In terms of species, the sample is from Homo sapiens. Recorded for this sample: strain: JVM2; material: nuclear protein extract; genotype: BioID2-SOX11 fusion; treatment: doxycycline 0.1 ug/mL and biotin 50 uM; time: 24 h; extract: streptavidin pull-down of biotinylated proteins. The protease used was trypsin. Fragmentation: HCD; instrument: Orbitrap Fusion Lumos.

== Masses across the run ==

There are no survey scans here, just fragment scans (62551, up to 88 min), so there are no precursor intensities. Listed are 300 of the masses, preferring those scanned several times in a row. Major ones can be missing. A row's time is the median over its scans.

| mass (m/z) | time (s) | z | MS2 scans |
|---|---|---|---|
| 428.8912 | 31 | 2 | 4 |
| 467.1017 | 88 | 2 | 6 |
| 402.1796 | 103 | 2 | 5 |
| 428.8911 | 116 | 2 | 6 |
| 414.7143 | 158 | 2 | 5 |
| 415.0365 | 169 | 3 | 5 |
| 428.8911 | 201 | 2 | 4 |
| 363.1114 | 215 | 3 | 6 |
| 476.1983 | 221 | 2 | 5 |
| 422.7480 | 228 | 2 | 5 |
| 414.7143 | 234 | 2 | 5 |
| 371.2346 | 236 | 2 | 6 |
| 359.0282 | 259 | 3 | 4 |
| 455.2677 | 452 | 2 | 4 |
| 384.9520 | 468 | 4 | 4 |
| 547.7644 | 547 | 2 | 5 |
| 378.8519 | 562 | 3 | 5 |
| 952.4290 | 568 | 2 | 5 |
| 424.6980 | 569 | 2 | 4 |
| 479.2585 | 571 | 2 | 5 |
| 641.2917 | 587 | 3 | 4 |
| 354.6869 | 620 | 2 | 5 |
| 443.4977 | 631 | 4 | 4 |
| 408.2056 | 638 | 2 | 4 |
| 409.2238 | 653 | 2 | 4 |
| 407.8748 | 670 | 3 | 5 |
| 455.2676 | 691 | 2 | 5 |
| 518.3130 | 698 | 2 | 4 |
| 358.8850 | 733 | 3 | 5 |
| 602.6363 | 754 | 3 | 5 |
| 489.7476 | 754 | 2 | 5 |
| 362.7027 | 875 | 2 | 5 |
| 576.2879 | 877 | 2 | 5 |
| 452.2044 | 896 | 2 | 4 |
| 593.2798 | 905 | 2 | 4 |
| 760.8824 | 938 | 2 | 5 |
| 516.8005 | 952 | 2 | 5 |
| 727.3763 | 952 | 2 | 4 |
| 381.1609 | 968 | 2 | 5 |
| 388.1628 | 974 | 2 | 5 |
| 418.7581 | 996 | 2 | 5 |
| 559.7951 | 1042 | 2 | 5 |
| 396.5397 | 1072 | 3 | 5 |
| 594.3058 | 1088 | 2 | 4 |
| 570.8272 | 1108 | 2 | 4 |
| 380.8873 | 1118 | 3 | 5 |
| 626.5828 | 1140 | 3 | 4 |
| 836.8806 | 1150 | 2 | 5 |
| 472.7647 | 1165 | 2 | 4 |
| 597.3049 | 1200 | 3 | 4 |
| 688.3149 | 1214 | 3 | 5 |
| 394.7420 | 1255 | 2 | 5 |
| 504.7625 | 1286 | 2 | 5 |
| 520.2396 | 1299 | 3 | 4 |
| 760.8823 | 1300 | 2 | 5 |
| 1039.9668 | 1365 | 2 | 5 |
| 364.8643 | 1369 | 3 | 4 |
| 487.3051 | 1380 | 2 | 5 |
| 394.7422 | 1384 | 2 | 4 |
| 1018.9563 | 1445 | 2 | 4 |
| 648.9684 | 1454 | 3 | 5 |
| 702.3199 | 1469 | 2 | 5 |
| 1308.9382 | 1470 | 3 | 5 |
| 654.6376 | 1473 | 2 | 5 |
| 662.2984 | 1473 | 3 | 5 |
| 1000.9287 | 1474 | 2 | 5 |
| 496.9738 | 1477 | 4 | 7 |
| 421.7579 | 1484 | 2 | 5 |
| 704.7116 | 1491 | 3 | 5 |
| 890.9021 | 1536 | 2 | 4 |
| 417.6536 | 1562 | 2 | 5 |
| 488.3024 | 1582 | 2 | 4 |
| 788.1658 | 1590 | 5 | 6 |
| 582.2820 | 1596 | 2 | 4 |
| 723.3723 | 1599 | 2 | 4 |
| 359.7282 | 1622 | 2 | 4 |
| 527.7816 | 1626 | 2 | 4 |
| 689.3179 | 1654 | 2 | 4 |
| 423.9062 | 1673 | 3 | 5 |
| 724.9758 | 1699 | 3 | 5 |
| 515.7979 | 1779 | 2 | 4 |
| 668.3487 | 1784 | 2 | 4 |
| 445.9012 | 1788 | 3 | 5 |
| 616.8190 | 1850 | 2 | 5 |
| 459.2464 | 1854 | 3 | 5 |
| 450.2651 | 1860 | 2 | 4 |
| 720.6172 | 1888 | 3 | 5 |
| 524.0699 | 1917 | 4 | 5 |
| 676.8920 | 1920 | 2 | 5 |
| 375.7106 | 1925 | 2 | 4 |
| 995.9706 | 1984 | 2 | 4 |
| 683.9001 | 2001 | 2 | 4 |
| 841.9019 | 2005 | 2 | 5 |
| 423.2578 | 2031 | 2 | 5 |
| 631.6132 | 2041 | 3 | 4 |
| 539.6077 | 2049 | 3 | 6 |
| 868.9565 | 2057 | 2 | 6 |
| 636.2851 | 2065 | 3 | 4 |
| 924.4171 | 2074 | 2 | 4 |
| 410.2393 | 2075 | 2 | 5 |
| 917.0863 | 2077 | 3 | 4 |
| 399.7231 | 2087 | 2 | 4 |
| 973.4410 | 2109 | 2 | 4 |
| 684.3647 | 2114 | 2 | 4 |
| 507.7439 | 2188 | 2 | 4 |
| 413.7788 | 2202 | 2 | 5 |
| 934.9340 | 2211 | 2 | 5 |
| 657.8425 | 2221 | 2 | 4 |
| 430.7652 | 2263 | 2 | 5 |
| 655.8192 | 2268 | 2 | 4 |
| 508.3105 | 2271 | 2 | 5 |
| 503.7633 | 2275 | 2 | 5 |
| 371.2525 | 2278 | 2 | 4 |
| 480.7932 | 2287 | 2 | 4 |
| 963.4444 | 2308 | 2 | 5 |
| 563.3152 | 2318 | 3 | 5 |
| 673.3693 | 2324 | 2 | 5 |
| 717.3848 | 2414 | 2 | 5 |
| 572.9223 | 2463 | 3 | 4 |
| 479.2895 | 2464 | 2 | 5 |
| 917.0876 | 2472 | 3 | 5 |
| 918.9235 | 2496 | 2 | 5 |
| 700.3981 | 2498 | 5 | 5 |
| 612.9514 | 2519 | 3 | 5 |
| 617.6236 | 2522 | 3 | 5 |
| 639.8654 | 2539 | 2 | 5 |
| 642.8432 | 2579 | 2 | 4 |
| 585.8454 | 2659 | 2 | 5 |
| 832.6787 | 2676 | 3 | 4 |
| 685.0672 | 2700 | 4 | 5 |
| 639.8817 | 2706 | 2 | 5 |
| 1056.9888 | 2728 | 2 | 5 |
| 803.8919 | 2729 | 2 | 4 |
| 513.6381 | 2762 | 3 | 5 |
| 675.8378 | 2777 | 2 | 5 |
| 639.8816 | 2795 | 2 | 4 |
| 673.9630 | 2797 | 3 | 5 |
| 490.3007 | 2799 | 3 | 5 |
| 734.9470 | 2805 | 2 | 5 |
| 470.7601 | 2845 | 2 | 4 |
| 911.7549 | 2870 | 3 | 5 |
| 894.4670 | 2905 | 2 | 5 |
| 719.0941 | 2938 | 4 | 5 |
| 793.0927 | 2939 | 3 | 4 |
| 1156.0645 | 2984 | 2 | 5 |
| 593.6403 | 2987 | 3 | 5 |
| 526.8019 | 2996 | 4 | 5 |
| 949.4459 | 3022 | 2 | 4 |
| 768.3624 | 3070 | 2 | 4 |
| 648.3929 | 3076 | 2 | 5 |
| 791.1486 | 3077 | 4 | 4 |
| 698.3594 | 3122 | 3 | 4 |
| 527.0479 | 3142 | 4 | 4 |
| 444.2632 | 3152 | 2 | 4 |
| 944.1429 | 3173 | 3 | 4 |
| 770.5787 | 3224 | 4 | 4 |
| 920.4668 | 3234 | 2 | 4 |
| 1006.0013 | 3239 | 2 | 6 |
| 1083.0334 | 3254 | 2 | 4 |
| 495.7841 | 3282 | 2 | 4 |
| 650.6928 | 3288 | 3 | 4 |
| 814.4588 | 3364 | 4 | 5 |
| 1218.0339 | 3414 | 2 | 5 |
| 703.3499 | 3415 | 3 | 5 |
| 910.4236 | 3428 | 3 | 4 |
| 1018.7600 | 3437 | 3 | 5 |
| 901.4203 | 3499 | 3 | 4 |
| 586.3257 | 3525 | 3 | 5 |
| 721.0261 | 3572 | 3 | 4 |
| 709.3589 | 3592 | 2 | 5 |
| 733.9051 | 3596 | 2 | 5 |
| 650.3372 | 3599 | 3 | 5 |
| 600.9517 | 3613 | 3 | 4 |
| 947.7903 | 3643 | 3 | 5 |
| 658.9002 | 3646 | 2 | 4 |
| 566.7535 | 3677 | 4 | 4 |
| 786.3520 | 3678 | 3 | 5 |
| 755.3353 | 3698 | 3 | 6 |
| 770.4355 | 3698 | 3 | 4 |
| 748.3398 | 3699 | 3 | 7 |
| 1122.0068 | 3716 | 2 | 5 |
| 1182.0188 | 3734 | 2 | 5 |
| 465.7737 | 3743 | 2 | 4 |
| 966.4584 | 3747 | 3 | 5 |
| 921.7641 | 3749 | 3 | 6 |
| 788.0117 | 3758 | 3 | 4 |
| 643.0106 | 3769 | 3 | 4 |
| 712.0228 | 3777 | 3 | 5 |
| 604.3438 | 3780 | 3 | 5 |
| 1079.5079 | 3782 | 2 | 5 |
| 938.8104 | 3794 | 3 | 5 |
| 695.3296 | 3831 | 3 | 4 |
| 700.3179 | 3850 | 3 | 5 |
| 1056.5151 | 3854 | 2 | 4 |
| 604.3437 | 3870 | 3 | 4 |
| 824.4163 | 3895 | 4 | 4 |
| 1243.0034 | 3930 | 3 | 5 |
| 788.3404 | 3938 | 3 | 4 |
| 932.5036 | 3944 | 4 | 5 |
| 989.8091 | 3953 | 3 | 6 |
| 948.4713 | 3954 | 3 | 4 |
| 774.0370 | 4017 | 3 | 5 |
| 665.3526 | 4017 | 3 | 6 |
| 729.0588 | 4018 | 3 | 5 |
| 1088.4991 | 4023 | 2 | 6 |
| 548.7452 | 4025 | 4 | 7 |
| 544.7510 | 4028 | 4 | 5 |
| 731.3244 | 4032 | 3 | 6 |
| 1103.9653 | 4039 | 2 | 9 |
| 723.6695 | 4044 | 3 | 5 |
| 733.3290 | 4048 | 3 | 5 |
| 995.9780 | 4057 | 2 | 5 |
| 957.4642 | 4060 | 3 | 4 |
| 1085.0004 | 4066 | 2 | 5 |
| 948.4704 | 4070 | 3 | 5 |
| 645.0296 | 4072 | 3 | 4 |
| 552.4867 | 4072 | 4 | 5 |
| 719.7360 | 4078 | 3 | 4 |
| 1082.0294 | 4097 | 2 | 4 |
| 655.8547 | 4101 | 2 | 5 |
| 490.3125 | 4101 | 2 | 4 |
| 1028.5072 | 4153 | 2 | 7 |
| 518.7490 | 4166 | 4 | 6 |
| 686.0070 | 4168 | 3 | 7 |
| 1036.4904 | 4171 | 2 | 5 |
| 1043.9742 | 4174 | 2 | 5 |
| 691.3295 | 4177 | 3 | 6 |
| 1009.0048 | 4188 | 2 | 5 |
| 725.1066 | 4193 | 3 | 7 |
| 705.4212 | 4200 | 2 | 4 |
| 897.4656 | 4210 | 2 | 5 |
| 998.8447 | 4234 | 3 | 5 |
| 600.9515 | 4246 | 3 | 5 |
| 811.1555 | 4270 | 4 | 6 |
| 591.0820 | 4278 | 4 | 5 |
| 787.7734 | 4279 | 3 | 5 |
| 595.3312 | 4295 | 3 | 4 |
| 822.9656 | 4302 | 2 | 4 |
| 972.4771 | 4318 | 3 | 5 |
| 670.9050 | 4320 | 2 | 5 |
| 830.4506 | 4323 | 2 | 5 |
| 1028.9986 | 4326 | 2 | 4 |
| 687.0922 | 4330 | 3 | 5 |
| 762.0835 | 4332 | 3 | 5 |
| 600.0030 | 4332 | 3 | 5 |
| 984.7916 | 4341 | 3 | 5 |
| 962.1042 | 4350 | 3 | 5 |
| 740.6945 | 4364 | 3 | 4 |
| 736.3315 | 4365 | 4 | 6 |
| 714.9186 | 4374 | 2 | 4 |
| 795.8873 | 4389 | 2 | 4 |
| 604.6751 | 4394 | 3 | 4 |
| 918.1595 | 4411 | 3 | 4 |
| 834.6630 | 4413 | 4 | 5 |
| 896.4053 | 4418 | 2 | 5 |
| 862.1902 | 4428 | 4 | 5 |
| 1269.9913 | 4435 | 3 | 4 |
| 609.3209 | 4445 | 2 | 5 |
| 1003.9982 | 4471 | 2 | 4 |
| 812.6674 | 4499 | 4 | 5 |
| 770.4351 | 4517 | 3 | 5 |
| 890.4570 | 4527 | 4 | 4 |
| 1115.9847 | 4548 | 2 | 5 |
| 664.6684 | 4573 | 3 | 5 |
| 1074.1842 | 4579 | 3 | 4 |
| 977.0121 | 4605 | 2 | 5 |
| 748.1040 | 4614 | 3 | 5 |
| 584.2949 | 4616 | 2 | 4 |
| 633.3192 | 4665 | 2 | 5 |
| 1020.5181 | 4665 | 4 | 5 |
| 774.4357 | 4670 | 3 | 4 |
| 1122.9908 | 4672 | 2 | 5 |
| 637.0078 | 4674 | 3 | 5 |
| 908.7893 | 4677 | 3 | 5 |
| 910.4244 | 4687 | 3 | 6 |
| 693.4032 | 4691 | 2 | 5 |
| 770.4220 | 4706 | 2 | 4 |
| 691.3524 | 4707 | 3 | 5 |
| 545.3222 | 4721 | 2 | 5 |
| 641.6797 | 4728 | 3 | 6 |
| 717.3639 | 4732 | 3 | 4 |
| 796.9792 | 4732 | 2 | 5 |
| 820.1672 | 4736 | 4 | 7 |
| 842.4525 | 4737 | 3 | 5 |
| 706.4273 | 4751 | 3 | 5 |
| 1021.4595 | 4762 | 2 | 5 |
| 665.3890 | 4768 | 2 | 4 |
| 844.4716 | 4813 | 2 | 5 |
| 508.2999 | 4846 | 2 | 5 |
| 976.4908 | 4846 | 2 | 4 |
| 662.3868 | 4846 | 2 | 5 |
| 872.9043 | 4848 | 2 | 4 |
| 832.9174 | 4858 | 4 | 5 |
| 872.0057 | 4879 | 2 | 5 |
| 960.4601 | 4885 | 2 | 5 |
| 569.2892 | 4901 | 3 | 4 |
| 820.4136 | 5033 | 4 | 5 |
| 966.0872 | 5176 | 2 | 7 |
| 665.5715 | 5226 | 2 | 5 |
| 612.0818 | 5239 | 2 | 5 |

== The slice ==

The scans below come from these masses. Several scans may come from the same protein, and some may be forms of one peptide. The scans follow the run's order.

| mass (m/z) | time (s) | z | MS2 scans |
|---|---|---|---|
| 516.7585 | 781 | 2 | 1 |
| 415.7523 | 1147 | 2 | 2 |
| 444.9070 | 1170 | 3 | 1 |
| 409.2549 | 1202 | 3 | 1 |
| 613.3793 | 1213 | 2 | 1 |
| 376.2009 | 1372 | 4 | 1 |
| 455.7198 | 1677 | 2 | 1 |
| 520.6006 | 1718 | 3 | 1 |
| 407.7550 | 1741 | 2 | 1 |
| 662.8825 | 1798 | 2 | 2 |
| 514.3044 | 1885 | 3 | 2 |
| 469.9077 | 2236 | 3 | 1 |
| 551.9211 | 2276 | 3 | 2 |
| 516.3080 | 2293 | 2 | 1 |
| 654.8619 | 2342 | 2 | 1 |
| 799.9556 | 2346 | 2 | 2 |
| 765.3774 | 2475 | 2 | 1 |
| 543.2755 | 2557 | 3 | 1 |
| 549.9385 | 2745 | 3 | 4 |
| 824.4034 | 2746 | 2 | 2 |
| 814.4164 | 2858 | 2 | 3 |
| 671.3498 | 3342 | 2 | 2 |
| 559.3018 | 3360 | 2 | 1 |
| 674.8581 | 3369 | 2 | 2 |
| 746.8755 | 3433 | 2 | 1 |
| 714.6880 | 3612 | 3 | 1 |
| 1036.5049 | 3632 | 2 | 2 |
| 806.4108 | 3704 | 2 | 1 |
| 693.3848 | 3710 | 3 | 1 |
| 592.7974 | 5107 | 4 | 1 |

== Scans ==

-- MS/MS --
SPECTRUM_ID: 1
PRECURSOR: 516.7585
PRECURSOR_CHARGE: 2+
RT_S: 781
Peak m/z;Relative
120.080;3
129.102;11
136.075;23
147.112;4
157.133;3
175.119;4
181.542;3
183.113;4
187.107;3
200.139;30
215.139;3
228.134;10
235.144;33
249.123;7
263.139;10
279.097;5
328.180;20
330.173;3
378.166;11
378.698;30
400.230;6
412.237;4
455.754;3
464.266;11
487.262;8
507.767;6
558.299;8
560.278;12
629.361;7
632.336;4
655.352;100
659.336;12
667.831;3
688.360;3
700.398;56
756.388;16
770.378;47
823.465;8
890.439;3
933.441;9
What each peak is:
y1 +R 175.119
y3 +PQ 400.230
y4 +S 487.262
y5 +A 558.299
y6 +P 655.352
y6(2+) 328.180
y7 +D 770.378
y8 +Y 933.441
b2 +VY 263.139
b3 +D 378.166
a2 235.144
internal-YD 279.097
immonium Y 136.075
Possible sequences:
1. VYDPASPQR | 99%

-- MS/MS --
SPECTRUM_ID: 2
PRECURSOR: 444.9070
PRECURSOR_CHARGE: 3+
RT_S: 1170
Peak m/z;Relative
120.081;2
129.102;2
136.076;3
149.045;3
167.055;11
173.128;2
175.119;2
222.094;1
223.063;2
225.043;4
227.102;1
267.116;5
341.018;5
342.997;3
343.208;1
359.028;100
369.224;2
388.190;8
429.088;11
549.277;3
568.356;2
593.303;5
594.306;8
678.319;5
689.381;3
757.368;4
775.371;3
What each peak is:
y1 +R 175.119
y3 +PP 369.224
y5 +AK 568.356
immonium F 120.081
Possible sequences:
1. M(ox)AFVNSVAKPPR | 90%

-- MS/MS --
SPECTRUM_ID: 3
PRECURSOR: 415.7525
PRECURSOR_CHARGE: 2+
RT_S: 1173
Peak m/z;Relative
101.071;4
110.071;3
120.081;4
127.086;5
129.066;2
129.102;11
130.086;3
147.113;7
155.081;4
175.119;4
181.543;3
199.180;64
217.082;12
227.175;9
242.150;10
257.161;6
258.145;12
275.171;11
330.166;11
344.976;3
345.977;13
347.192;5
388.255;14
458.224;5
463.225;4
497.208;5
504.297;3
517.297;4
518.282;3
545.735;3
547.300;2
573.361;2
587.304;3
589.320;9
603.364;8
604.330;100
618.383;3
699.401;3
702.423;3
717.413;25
What each peak is:
y1 +K 147.113
y2 +Q 275.171
y3 +L 388.255
y4 +E 517.297
y5 +S 604.330
y6 +I 717.413
b2 +LI 227.175
y1-H2O 129.102
y1-NH3 130.086
y2-H2O 257.161
y2-NH3 258.145
y5-NH3 587.304
y6-H2O 699.401
a2 199.180
internal-SE 217.082
internal-LQ 242.150
internal-ISE 330.166
internal-SELQ 458.224
immonium Q 101.071
Possible sequences:
1. LISELQK | 90%

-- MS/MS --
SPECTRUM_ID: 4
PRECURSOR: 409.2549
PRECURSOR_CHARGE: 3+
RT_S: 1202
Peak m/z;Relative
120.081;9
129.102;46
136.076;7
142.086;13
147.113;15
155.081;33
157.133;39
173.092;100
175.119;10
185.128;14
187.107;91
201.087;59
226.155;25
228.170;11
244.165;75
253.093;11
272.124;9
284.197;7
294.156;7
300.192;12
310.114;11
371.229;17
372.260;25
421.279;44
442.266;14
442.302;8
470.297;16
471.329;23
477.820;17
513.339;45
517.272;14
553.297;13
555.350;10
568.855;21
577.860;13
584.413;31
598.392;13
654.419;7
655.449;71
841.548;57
What each peak is:
y1 +K 147.113
y2 +P 244.165
y3 +K 372.260
y4 +V 471.329
y5 +L 584.413
y6 +A 655.449
y7 +K(cm) 841.548
y7(2+) 421.279
y8(2+) +I 477.820
y9(2+) +A 513.339
y10(2+) +E 577.860
b2 +AE 201.087
b3 +A 272.124
y1-H2O 129.102
y2-H2O 226.155
y5-NH3(2+) 284.197
y10-H2O(2+) 568.855
b5-H2O 553.297
a2 173.092
internal-AI-CO 157.133
internal-AI 185.128
internal-VK 228.170
internal-IK(cm) 300.192
internal-AIK(cm) 371.229
internal-AIK(cm)A 442.266
internal-K(cm)ALV 470.297
Possible sequences:
1. AEAIK(cm)ALVKPK | 75%

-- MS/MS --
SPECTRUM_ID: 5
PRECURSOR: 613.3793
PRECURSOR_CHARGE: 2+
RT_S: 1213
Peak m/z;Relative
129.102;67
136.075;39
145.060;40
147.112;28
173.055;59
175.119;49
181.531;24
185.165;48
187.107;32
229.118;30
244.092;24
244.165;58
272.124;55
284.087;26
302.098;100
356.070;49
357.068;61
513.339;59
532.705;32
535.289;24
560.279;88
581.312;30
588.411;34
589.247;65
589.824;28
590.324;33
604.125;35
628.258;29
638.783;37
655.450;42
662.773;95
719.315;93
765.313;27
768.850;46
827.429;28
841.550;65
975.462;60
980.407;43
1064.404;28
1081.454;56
What each peak is:
y1 +K 147.112
y2 +P 244.165
y6 655.450
y7 +K(cm) 841.550
y9(2+) +AI 513.339
b3 +AEA 272.124
y1-H2O 129.102
Possible sequences:
1. AEAIK(cm)ALVKPK | 75%

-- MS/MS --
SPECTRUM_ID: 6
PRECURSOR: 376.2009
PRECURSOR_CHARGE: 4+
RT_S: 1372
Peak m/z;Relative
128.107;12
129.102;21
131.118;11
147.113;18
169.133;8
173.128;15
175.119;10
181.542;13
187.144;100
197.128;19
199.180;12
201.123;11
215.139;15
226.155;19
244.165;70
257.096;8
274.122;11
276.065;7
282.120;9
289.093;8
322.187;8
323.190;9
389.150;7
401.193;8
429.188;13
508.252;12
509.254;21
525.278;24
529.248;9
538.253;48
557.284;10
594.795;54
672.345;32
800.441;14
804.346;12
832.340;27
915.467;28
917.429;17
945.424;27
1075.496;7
What each peak is:
y1 +K 147.113
y2 +P 244.165
y5 +SGH 525.278
y6 +F 672.345
y7 +K 800.441
y8 +D 915.467
y9 +C(cam) 1075.496
y9(2+) 538.253
y10(2+) +L 594.795
b2 +VT 201.123
y1-H2O 129.102
y2-H2O 226.155
y5-NH3 508.252
y9-H2O(2+) 529.248
a2 173.128
internal-TI-CO 187.144
internal-TI-H2O 197.128
internal-TI 215.139
internal-LC(cam) 274.122
internal-C(cam)D 276.065
internal-SGH 282.120
internal-LC(cam)D 389.150
internal-FSGH 429.188
Possible sequences:
1. VTILC(cam)DKFSGHPK | 99%

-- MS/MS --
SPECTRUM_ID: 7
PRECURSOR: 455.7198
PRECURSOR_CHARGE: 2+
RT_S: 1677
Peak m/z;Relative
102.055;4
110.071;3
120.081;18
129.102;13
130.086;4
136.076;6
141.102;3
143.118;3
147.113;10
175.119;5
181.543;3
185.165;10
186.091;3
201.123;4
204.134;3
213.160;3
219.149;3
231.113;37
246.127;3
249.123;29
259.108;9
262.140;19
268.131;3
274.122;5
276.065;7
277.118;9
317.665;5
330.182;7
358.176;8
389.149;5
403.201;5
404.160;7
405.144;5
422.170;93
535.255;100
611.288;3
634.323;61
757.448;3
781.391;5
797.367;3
What each peak is:
y1 +K 147.113
y2 +D 262.140
y3 +C(cam) 422.170
y4 +I 535.255
y4(2+) 268.131
y5 +V 634.323
y5(2+) 317.665
y6 +F 781.391
b2 +EF 277.118
y1-H2O 129.102
y1-NH3 130.086
y3-H2O 404.160
y3-NH3 405.144
b2-H2O 259.108
b3-H2O 358.176
a1 102.055
a2 249.123
internal-VI-CO 185.165
internal-VI 213.160
internal-IC(cam)-CO 246.127
internal-IC(cam) 274.122
internal-C(cam)D 276.065
internal-IC(cam)D 389.149
immonium F 120.081
Possible sequences:
1. EFVIC(cam)DK | 99%

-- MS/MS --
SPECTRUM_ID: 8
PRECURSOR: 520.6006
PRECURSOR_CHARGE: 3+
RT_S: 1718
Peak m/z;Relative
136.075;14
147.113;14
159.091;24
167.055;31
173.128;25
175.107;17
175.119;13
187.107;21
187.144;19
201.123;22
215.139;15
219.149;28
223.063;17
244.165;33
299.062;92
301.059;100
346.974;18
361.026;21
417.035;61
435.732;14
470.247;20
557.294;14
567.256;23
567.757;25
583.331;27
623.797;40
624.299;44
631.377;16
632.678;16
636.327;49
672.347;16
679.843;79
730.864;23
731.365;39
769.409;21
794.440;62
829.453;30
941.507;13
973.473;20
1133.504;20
Compared with scan 6, the neutral mass is about 58.01 Da heavier. Recurring here: that scan's b2, y1, y2 and y6. Shifted by that mass, divided by the ion's charge: that scan's y8 to 973.473, y9 to 1133.504, y9(2+) to 567.256, y10(2+) to 623.797.
What each peak is:
y1 +K 147.113
y2 +P 244.165
y6 672.347
y8 +DK(cm) 973.473
y9 +C(cam) 1133.504
y9(2+) 567.256
y10(2+) +L 623.797
y12(2+) +TI 730.864
b2 +VT 201.123
a2 173.128
y9(2+) isotope 567.757
y10(2+) isotope 624.299
y12(2+) isotope 731.365
Possible sequences:
1. VTILC(cam)DK(cm)FSGHPK | 75%

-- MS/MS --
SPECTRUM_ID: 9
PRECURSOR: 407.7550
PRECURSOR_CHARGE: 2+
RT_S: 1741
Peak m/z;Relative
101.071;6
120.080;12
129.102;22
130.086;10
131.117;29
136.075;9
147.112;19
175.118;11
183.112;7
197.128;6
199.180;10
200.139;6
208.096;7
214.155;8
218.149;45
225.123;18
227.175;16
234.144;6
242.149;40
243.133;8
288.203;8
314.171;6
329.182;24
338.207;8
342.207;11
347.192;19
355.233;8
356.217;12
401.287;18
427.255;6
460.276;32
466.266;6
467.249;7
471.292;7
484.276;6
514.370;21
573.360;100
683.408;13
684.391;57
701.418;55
What each peak is:
y1 +K 147.112
y2 +A 218.149
y3 +E 347.192
y4 +L 460.276
y5 +L 573.360
y6 +Q 701.418
b2 +IQ 242.149
b3 +L 355.233
y1-H2O 129.102
y1-NH3 130.086
y2-H2O 200.139
y3-H2O 329.182
y6-H2O 683.408
y6-NH3 684.391
y6-H2O(2+) 342.207
b2-NH3 225.123
b3-NH3 338.207
a2 214.155
internal-LL-CO 199.180
internal-LL 227.175
internal-LE 243.133
internal-LEA 314.171
internal-LLE 356.217
internal-LLEA 427.255
internal-QLLE 484.276
immonium Q 101.071
Possible sequences:
1. IQLLEAK | 99%

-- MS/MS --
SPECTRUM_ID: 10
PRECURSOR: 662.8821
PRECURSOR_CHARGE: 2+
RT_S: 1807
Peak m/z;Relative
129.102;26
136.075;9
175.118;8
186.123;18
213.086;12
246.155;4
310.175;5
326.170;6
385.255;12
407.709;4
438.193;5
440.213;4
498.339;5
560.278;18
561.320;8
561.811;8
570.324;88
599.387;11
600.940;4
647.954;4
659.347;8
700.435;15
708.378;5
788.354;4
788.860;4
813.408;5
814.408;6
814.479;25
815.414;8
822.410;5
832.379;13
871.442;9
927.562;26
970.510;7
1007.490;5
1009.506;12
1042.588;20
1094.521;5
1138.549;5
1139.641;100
What each peak is:
y1 +R 175.118
y3 +PI 385.255
y4 +L 498.339
y5 +T 599.387
y6 +T 700.435
y7 +N 814.479
y8 +L 927.562
y9 +D 1042.588
y10 +P 1139.641
y10(2+) 570.324
b2 +GK 186.123
y10-H2O(2+) 561.320
y10-NH3(2+) 561.811
internal-PD 213.086
internal-PDL 326.170
internal-PDLN 440.213
Possible sequences:
1. GKPDLNTTLPIR | 99%

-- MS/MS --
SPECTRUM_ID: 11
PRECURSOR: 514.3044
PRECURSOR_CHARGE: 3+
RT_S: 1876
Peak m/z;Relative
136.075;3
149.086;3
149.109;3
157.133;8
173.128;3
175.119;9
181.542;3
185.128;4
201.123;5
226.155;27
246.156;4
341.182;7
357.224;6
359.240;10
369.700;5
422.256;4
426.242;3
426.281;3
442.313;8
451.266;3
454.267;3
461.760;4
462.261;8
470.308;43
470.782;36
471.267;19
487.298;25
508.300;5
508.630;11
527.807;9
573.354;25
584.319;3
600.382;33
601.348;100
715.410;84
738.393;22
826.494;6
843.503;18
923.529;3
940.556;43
What each peak is:
y1 +R 175.119
y2 +A 246.156
y3 +L 359.240
y4 +Q 487.298
y5 +I 600.382
y6 +D 715.410
y7 +K 843.503
y7(2+) 422.256
y8 +P 940.556
y8(2+) 470.782
b3 +RVT 357.224
b4 +I 470.308
b5 +M 601.348
b7 +PK 826.494
b8(2+) +D 471.267
b9(2+) +I 527.807
b5-NH3 584.319
b8-H2O(2+) 462.261
a4 442.313
a5 573.354
parent-H2O(3+) 508.300
parent-NH3(3+) 508.630
internal-LA-CO 157.133
internal-VT-CO 173.128
internal-LA 185.128
internal-VT 201.123
internal-PK 226.155
internal-PKD 341.182
internal-PKDI 454.267
Possible sequences:
1. RVTIMPKDIQLAR | 99%

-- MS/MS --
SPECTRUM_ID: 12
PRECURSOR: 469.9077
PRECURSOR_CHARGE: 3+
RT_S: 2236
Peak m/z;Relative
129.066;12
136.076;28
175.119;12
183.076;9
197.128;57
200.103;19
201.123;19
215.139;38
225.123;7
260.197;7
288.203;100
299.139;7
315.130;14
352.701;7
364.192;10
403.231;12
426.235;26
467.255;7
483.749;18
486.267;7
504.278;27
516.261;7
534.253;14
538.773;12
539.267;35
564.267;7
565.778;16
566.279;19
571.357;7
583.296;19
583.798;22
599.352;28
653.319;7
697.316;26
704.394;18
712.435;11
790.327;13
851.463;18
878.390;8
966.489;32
What each peak is:
y1 +R 175.119
y2 +L 288.203
y3 +D 403.231
y4 +T 504.278
y5 +K(lac) 704.394
y5(2+) 352.701
y6 +F 851.463
y6(2+) 426.235
y7 +D 966.489
y7(2+) 483.749
y9(2+) +AQ 583.296
y4-H2O 486.267
y8-H2O(2+) 538.773
y8-NH3(2+) 539.267
b2-H2O 225.123
a2 215.139
internal-AQ 200.103
internal-AQD 315.130
internal-DFK(lac)T 564.267
y9(2+) isotope 583.798
Possible sequences:
1. EIAQDFK(lac)TDLR | 75%

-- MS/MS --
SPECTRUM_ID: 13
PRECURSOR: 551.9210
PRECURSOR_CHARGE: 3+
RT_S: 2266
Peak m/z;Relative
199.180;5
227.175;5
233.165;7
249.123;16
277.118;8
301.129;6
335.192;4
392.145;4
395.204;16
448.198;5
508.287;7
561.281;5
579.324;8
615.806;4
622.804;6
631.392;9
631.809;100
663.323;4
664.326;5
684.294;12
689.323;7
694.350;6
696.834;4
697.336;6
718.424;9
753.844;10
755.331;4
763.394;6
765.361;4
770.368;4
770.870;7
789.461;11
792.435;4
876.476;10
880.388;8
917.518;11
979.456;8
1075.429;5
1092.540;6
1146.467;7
What each peak is:
y3 +YGR 395.204
y4 +I 508.287
y5 +A 579.324
y6 +D 694.350
y11(2+) 631.809
y12(2+) +D 689.323
y13(2+) +E 753.844
b2 +FE 277.118
b3 +D 392.145
b9 1075.429
b10 +A 1146.467
y11-H2O(2+) 622.804
a2 249.123
internal-PRDAED 684.294
Possible sequences:
1. FEDPRDAEDAIYGR | 99%
Probable co-eluting peptide: LFYHIVDSDEVSTK [z=3] - y3 335.192, b4 561.281, y7 765.361, y8 880.388, y9 979.456, y10 1092.540

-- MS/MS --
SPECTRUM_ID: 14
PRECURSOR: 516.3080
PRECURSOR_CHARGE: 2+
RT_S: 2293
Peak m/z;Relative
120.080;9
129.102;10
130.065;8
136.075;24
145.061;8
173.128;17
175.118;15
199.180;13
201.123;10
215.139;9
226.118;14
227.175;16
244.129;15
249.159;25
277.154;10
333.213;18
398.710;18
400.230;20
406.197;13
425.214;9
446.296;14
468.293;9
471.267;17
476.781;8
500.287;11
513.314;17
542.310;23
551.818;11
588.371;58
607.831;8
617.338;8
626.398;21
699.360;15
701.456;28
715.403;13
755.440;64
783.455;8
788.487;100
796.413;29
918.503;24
What each peak is:
y7 701.456
y8 +S 788.487
b2 +KD 244.129
b7 715.403
y1-H2O 129.102
b2-H2O 226.118
Possible sequences:
1. KDSVTAILGK | 90%
Probable co-eluting peptide: IYEILPQR [z=2] - y1 175.118, b2 277.154, y3 400.230, b3 406.197, y4 513.314, y5 626.398, y6 755.440, y7 918.503

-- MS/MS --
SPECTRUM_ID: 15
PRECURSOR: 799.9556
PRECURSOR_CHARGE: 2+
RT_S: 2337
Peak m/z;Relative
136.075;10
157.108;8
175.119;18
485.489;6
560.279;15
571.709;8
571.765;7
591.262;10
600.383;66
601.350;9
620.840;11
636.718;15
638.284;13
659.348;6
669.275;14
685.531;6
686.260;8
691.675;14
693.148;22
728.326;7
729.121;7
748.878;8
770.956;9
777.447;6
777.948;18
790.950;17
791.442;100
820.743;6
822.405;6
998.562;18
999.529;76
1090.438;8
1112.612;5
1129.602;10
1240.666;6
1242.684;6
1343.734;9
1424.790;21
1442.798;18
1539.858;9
Relative to scan 11, this peptide measures about 58.01 Da heavier. Recurring here: scan 11's b5, y1 and y5. Moved by the same mass: scan 11's y8 to 998.562.
What each peak is:
y1 +R 175.119
y5 600.383
y8 +PK(cm)D 998.562
y9 +M 1129.602
y10 +I 1242.684
y11 +T 1343.734
y12 +V 1442.798
b5 601.350
b8 +PK(cm)D 999.529
b9 +I 1112.612
b10 +Q 1240.666
b10(2+) 620.840
b12 +LA 1424.790
y1-H2O 157.108
parent-H2O(2+) 790.950
parent-NH3(2+) 791.442
Possible sequences:
1. RVTIMPK(cm)DIQLAR | 70%

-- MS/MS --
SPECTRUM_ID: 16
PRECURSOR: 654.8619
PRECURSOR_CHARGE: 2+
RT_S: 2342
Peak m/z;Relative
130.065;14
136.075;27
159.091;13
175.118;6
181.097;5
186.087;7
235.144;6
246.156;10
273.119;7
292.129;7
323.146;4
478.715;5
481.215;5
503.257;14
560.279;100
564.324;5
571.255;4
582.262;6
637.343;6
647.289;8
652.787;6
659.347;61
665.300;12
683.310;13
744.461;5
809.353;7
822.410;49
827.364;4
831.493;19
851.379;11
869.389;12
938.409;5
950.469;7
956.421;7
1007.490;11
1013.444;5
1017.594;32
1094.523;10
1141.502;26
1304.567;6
What each peak is:
y1 +R 175.118
y6 744.461
y7 +S 831.493
y8 +K(cm) 1017.594
b2 +YQ 292.129
y9-H2O(2+) 564.324
immonium Y 136.075
Possible sequences:
1. YQK(cm)STELLIR | 40%

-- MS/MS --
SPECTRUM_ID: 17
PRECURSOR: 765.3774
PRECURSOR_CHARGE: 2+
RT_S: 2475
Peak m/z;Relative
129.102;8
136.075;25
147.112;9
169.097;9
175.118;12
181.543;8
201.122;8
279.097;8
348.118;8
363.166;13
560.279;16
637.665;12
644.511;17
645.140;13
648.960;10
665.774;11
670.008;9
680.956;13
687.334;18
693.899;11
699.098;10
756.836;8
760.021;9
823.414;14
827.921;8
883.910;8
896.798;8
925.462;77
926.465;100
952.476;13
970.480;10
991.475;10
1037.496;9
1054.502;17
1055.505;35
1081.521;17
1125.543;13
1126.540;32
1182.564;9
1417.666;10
What each peak is:
y1 +K 147.112
y9 925.462
y10 +E 1054.502
y11 +A 1125.543
y1-H2O 129.102
y10-NH3 1037.496
Possible sequences:
1. IGSFAEPSSVSFSSK | 90%

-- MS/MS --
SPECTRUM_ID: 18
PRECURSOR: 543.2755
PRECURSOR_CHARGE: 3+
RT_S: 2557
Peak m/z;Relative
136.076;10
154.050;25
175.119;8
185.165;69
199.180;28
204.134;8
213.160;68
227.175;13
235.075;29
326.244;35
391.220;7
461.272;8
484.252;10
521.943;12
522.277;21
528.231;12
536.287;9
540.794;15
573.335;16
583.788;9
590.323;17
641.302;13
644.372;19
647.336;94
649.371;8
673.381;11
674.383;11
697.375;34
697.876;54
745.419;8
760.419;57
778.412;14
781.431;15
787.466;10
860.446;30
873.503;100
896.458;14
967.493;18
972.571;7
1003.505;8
What each peak is:
y1 +R 175.119
y5 573.335
y6 +A 644.372
y7 +H 781.431
y7(2+) 391.220
y8 +D 896.458
y9 +A 967.493
y9(2+) 484.252
y10(2+) +L 540.794
y11(2+) +V 590.323
y13(2+) +VD 697.375
b2 +SM(ox) 235.075
parent-CH4SO(3+) 521.943
parent-CH4SO(3+) isotope 522.277
y13(2+) isotope 697.876
Possible sequences:
1. SM(ox)VDVLADHAGELVR | 99%
Probable co-eluting peptide: LVLLGESAVGK [z=2] - y2 204.134, b2 213.160, b3 326.244, y5 461.272, y7 647.336, y8 760.419, y9 873.503, y10 972.571

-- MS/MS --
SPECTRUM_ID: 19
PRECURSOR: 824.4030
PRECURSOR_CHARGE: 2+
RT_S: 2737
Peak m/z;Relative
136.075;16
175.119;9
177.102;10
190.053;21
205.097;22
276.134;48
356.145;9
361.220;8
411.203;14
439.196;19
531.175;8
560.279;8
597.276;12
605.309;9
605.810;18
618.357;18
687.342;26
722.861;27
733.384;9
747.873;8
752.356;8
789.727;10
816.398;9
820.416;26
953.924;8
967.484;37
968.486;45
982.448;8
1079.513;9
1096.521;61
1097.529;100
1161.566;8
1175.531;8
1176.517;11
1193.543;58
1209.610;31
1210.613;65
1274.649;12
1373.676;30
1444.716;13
What each peak is:
y1 +R 175.119
y3 +SV 361.220
y5 +KE 618.357
y6 +D 733.384
y7 +S 820.416
y8 +F 967.484
y9 +E 1096.521
y10 +I 1209.610
y10(2+) 605.309
b2 +GF 205.097
b3 +A 276.134
b4 +Y 439.196
a2 177.102
a4 411.203
immonium Y 136.075
Possible sequences:
1. GFAYIEFSDKESVR | 99%

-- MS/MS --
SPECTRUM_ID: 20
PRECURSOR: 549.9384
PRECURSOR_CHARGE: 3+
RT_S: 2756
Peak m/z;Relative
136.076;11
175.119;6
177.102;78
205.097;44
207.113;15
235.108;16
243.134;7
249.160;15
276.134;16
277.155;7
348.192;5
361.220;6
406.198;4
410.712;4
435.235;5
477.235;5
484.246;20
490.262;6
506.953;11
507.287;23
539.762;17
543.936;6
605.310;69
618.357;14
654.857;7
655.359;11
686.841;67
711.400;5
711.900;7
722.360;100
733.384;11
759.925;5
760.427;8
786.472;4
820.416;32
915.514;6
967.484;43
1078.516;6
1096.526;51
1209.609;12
Same neutral mass as scan 19, in a different charge state and at about the same time. Shared peaks include scan 19's y3, y5, y6, y7, y8, y9, y10 and y10(2+).
What each peak is:
y1 +R 175.119
y3 +SV 361.220
y4 +E 490.262
y5 +K 618.357
y6 +D 733.384
y7 +S 820.416
y7(2+) 410.712
y8 +F 967.484
y8(2+) 484.246
y9 +E 1096.526
y10 +I 1209.609
y10(2+) 605.310
y11(2+) +Y 686.841
y12(2+) +A 722.360
b2 +GF 205.097
b3 +A 276.134
y9-H2O 1078.516
y9-H2O(2+) 539.762
a2 177.102
parent-H2O(3+) 543.936
internal-AY-CO 207.113
internal-AY 235.108
internal-IE 243.134
internal-YI-CO 249.160
internal-YI 277.155
internal-AYI 348.192
internal-YIE 406.198
internal-AYIE 477.235
immonium Y 136.076
Possible sequences:
1. GFAYIEFSDKESVR | 99%

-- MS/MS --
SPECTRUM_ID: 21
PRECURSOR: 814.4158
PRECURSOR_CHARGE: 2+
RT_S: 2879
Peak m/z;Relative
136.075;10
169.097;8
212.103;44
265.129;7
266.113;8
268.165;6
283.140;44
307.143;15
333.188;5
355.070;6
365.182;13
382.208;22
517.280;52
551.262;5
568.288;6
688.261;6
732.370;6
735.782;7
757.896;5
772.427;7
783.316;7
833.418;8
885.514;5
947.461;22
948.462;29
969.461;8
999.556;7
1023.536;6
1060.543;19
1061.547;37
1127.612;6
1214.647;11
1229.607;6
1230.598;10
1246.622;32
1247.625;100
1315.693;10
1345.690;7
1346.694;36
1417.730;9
What each peak is:
y2 +C(cam)K 307.143
y4 +PL 517.280
y6 +SQ 732.370
y7 +T 833.418
y8 +N 947.461
y9 +L 1060.543
y10 +W 1246.622
y11 +V 1345.690
b2 +NP 212.103
b3 +A 283.140
b4 +V 382.208
b5 +W 568.288
y10-NH3 1229.607
b3-H2O 265.129
b3-NH3 266.113
b4-NH3 365.182
b5-NH3 551.262
internal-PA 169.097
internal-PAV 268.165
Possible sequences:
1. NPAVWLNTSQPLC(cam)K | 99%
Probable co-eluting peptide: LTVTSQNLQLENLR [z=2] - y6 772.427, y7 885.514, y8 999.556, y9 1127.612, y10 1214.647, y11 1315.693

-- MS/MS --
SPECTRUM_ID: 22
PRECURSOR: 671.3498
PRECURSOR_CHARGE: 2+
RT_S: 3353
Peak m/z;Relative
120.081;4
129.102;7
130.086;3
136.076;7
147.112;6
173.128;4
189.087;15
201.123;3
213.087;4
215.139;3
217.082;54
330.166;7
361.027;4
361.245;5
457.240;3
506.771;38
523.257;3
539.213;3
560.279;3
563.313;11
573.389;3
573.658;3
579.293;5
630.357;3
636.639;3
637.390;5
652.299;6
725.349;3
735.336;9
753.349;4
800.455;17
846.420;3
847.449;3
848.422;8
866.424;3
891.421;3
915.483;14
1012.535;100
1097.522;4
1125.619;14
What each peak is:
y1 +K 147.112
y3 +TI 361.245
y5 +YL 637.390
y6 +Y 800.455
y7 +D 915.483
y8 +P 1012.535
y8(2+) 506.771
y9 +L 1125.619
y9(2+) 563.313
b2 +SE 217.082
b3 +L 330.166
y1-H2O 129.102
y1-NH3 130.086
a2 189.087
internal-PD 213.087
internal-LT 215.139
internal-PDYY 539.213
internal-PDYYL 652.299
internal-PDYYLT 753.349
immonium Y 136.076
Possible sequences:
1. SELPDYYLTIK | 99%

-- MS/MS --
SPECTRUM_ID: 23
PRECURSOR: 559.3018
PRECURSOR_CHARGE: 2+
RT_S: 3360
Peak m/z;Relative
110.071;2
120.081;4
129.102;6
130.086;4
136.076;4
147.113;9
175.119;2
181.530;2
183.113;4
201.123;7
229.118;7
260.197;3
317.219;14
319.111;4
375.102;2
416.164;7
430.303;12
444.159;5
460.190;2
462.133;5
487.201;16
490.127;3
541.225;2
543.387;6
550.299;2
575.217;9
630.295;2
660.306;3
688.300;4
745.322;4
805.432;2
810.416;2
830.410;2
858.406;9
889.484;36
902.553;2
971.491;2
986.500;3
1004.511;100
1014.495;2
What each peak is: nothing assigned
Possible sequences: no reliable match

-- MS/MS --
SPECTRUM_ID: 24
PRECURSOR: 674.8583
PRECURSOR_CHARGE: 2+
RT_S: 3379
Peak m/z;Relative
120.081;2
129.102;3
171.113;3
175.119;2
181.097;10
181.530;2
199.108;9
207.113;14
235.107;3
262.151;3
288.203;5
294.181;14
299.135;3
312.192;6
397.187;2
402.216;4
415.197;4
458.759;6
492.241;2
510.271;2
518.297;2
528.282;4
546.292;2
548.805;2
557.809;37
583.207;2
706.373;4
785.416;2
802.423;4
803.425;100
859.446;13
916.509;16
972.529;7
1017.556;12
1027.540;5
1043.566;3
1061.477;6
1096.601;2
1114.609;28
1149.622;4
What each peak is:
y1 +R 175.119
y2 +S 262.151
y4 +TE 492.241
y6 +TL 706.373
y7 +P 803.425
y7(2+) 402.216
y8 +L 916.509
y8(2+) 458.759
y9 +T 1017.556
y10 +P 1114.609
y10(2+) 557.809
b2 +SF 235.107
b5 +PTL 546.292
y7-H2O 785.416
y10-H2O 1096.601
y10-H2O(2+) 548.805
b4-H2O 415.197
b5-H2O 528.282
a2 207.113
a5 518.297
internal-PT-CO 171.113
internal-PT-H2O 181.097
internal-PT 199.108
internal-PTL-H2O 294.181
internal-PTL 312.192
immonium F 120.081
Possible sequences:
1. SFPTLPTLTESR | 99%

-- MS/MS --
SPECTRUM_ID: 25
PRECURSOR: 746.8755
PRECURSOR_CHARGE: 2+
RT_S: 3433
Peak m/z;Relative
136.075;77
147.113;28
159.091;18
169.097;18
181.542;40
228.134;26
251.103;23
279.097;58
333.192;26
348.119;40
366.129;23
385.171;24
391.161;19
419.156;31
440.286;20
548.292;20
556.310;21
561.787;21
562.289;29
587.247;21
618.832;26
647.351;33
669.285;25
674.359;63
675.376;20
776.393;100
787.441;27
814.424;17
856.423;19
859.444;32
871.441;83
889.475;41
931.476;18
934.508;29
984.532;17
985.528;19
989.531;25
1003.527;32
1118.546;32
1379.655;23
What each peak is:
y1 +K 147.113
y2 +W 333.192
y6 647.351
y7 +E 776.393
y8 +I 889.475
y9 +N 1003.527
y10 +D 1118.546
y13 +GGF 1379.655
b3 +LGG 228.134
b6-NH3 587.247
immonium W 159.091
Possible sequences:
1. LGGFDNIESGAVWK | 99%

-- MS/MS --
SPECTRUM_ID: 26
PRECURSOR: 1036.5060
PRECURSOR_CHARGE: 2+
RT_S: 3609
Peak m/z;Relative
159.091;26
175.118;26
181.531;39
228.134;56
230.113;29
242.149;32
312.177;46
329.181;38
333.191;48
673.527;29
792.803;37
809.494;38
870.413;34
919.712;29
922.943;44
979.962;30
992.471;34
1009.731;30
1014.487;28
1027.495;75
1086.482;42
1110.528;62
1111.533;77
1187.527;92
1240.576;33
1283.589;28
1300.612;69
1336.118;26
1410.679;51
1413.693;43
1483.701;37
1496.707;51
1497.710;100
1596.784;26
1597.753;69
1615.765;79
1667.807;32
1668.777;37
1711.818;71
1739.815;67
What each peak is: nothing assigned
Possible sequences: none found

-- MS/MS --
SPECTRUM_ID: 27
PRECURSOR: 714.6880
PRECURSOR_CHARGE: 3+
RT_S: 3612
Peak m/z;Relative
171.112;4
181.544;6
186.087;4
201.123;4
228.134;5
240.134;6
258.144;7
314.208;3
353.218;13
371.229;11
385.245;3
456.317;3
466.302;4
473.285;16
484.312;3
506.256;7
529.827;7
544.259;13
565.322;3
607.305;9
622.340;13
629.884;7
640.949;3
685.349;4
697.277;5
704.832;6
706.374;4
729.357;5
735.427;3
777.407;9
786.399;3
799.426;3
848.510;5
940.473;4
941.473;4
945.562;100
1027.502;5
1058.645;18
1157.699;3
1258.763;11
What each peak is: nothing assigned
Possible sequences: unknown
Part of the spectrum fits: AVSILPLLGHGVPR [z=2] - b2 171.112, b3 258.144, b4 371.229, b5 484.312, y5 565.322, y6 622.340, y7 735.427, y8 848.510, y9 945.562, y10 1058.645, b12 1157.699, y12 1258.763

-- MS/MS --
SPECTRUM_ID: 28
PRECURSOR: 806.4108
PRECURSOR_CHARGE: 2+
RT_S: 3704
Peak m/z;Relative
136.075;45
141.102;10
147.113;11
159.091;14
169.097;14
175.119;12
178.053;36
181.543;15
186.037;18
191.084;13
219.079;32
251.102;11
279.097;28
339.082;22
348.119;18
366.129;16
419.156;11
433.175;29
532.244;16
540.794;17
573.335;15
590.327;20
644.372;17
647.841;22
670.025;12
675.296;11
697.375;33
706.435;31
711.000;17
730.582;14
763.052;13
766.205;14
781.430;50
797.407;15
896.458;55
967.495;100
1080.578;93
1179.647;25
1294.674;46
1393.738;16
Compared with scan 18, the neutral mass is about 16.00 Da lighter. Recurring here: that scan's y5, y6, y7, y8, y9, y10(2+), y11(2+) and y13(2+). Shifted by that mass: that scan's b2 to 219.079.
What each peak is:
y1 +R 175.119
y5 573.335
y6 +A 644.372
y7 +H 781.430
y8 +D 896.458
y9 +A 967.495
y10 +L 1080.578
y10(2+) 540.794
y11 +V 1179.647
y11(2+) 590.327
y12 +D 1294.674
y12(2+) 647.841
y13 +V 1393.738
y13(2+) 697.375
b2 +SM 219.079
b4 +VD 433.175
b5 +V 532.244
a2 191.084
parent-H2O(2+) 797.407
Possible sequences:
1. SMVDVLADHAGELVR | 99%

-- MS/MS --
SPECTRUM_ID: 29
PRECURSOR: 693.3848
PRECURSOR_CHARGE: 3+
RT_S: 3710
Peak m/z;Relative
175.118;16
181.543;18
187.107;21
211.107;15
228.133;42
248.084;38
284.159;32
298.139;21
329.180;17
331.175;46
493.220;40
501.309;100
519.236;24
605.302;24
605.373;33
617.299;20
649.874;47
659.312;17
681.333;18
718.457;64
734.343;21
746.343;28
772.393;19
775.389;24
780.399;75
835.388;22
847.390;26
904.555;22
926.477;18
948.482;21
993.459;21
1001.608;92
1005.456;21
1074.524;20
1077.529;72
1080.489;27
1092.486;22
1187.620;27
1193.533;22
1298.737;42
What each peak is:
y1 +R 175.118
y5 605.373
y6 +L 718.457
y7 +K(cm) 904.555
y8 +P 1001.608
y8(2+) 501.309
y11 +PAE 1298.737
y11(2+) 649.874
b6 681.333
b7 +V 780.399
b9 +PA 948.482
b10 +E 1077.529
internal-PK(cm) 284.159
internal-PAE 298.139
Possible sequences:
1. KAGNFYVPAEPK(cm)LAFVIR | 40%

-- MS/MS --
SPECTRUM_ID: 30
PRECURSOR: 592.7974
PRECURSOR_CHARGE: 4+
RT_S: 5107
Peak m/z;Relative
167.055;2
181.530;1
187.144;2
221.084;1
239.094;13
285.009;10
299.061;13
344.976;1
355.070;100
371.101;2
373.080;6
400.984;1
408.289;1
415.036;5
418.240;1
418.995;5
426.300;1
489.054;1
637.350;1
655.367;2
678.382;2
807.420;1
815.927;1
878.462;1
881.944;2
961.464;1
What each peak is:
y3 +GK(cm)R 418.240
y10(2+) 637.350
y13(2+) +EDL 815.927
y15(2+) +C(cam)M 961.464
y13-NH3(2+) 807.420
Possible sequences:
1. YGIIC(cam)MEDLIHEIYTVGK(cm)R | 40%

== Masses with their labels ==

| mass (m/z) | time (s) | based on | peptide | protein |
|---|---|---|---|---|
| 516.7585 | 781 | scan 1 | VYDPASPQR | WDR74 |
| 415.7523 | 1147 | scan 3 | LISELQK | - |
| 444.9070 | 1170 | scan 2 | M(ox)AFVNSVAKPPR | ELOA |
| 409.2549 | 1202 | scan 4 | AEAIK(cm)ALVKPK (uncertain) | RPL29, if the peptide is right |
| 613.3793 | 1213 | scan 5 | AEAIK(cm)ALVKPK (uncertain) | RPL29, if the peptide is right |
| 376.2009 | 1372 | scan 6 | VTILC(cam)DKFSGHPK | PABPN1 (or a close relative) |
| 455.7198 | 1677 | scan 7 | EFVIC(cam)DK | SMARCD1 |
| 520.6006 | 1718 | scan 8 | VTILC(cam)DK(cm)FSGHPK (uncertain) | PABPN1 (or a close relative), if the peptide is right |
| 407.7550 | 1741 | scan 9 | IQLLEAK | PBRM1 |
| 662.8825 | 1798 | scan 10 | GKPDLNTTLPIR | MBD2 |
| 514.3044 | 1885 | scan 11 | RVTIMPKDIQLAR | H3C1 (or a close relative) |
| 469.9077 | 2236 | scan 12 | EIAQDFK(lac)TDLR (uncertain) | H3C1 (or a close relative), if the peptide is right |
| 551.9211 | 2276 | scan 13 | FEDPRDAEDAIYGR | SRSF9 |
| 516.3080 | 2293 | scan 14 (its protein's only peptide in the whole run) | KDSVTAILGK | KIAA1549L (rests on one peptide) |
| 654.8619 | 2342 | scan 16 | YQK(cm)STELLIR (only a guess) | H3C1 (or a close relative), if the peptide is right |
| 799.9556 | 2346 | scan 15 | RVTIMPK(cm)DIQLAR (uncertain) | H3C1 (or a close relative), if the peptide is right |
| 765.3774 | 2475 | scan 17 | IGSFAEPSSVSFSSK | KMT2A |
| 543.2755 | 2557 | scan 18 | SM(ox)VDVLADHAGELVR | RUNX3 |
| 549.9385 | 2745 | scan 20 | GFAYIEFSDKESVR | PABPN1 (or a close relative) |
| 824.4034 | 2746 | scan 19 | GFAYIEFSDKESVR | PABPN1 (or a close relative) |
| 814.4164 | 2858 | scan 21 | NPAVWLNTSQPLC(cam)K | MBD2 |
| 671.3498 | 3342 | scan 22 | SELPDYYLTIK | PBRM1 |
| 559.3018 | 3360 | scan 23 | no label | - |
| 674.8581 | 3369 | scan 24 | SFPTLPTLTESR | RUNX3 |
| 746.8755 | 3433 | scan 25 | LGGFDNIESGAVWK | ARID4B |
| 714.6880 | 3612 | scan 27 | no label | - |
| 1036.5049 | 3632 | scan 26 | no label | - |
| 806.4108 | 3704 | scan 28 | SMVDVLADHAGELVR | RUNX3 |
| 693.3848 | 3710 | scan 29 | KAGNFYVPAEPK(cm)LAFVIR (only a guess) | RPL7, if the peptide is right |
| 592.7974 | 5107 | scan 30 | YGIIC(cam)MEDLIHEIYTVGK(cm)R (only a guess) | RPL7, if the peptide is right |

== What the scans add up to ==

- Scans 6, 19 and 20: 2 peptides of Polyadenylate-binding protein 2 (PABPN1, Q86U42). These scans cover residues 201-227 of its 306 residues. Each could also come from a close relative. Scan 8 may belong here too.
- Scans 9 and 22: 2 peptides of Protein polybromo-1 (PBRM1, Q86U86). These scans cover residues 691-701 and 1309-1315 of its 1689 residues.
- Scans 10 and 21: 2 peptides of Methyl-CpG-binding domain protein 2 (MBD2, Q9UBB5). These scans cover residues 235-246 and 347-360 of its 411 residues.
- Scans 18, 24 and 28: 2 peptides of Runt-related transcription factor 3 (RUNX3, Q13761). These scans cover residues 54-68 and 251-262 of its 415 residues.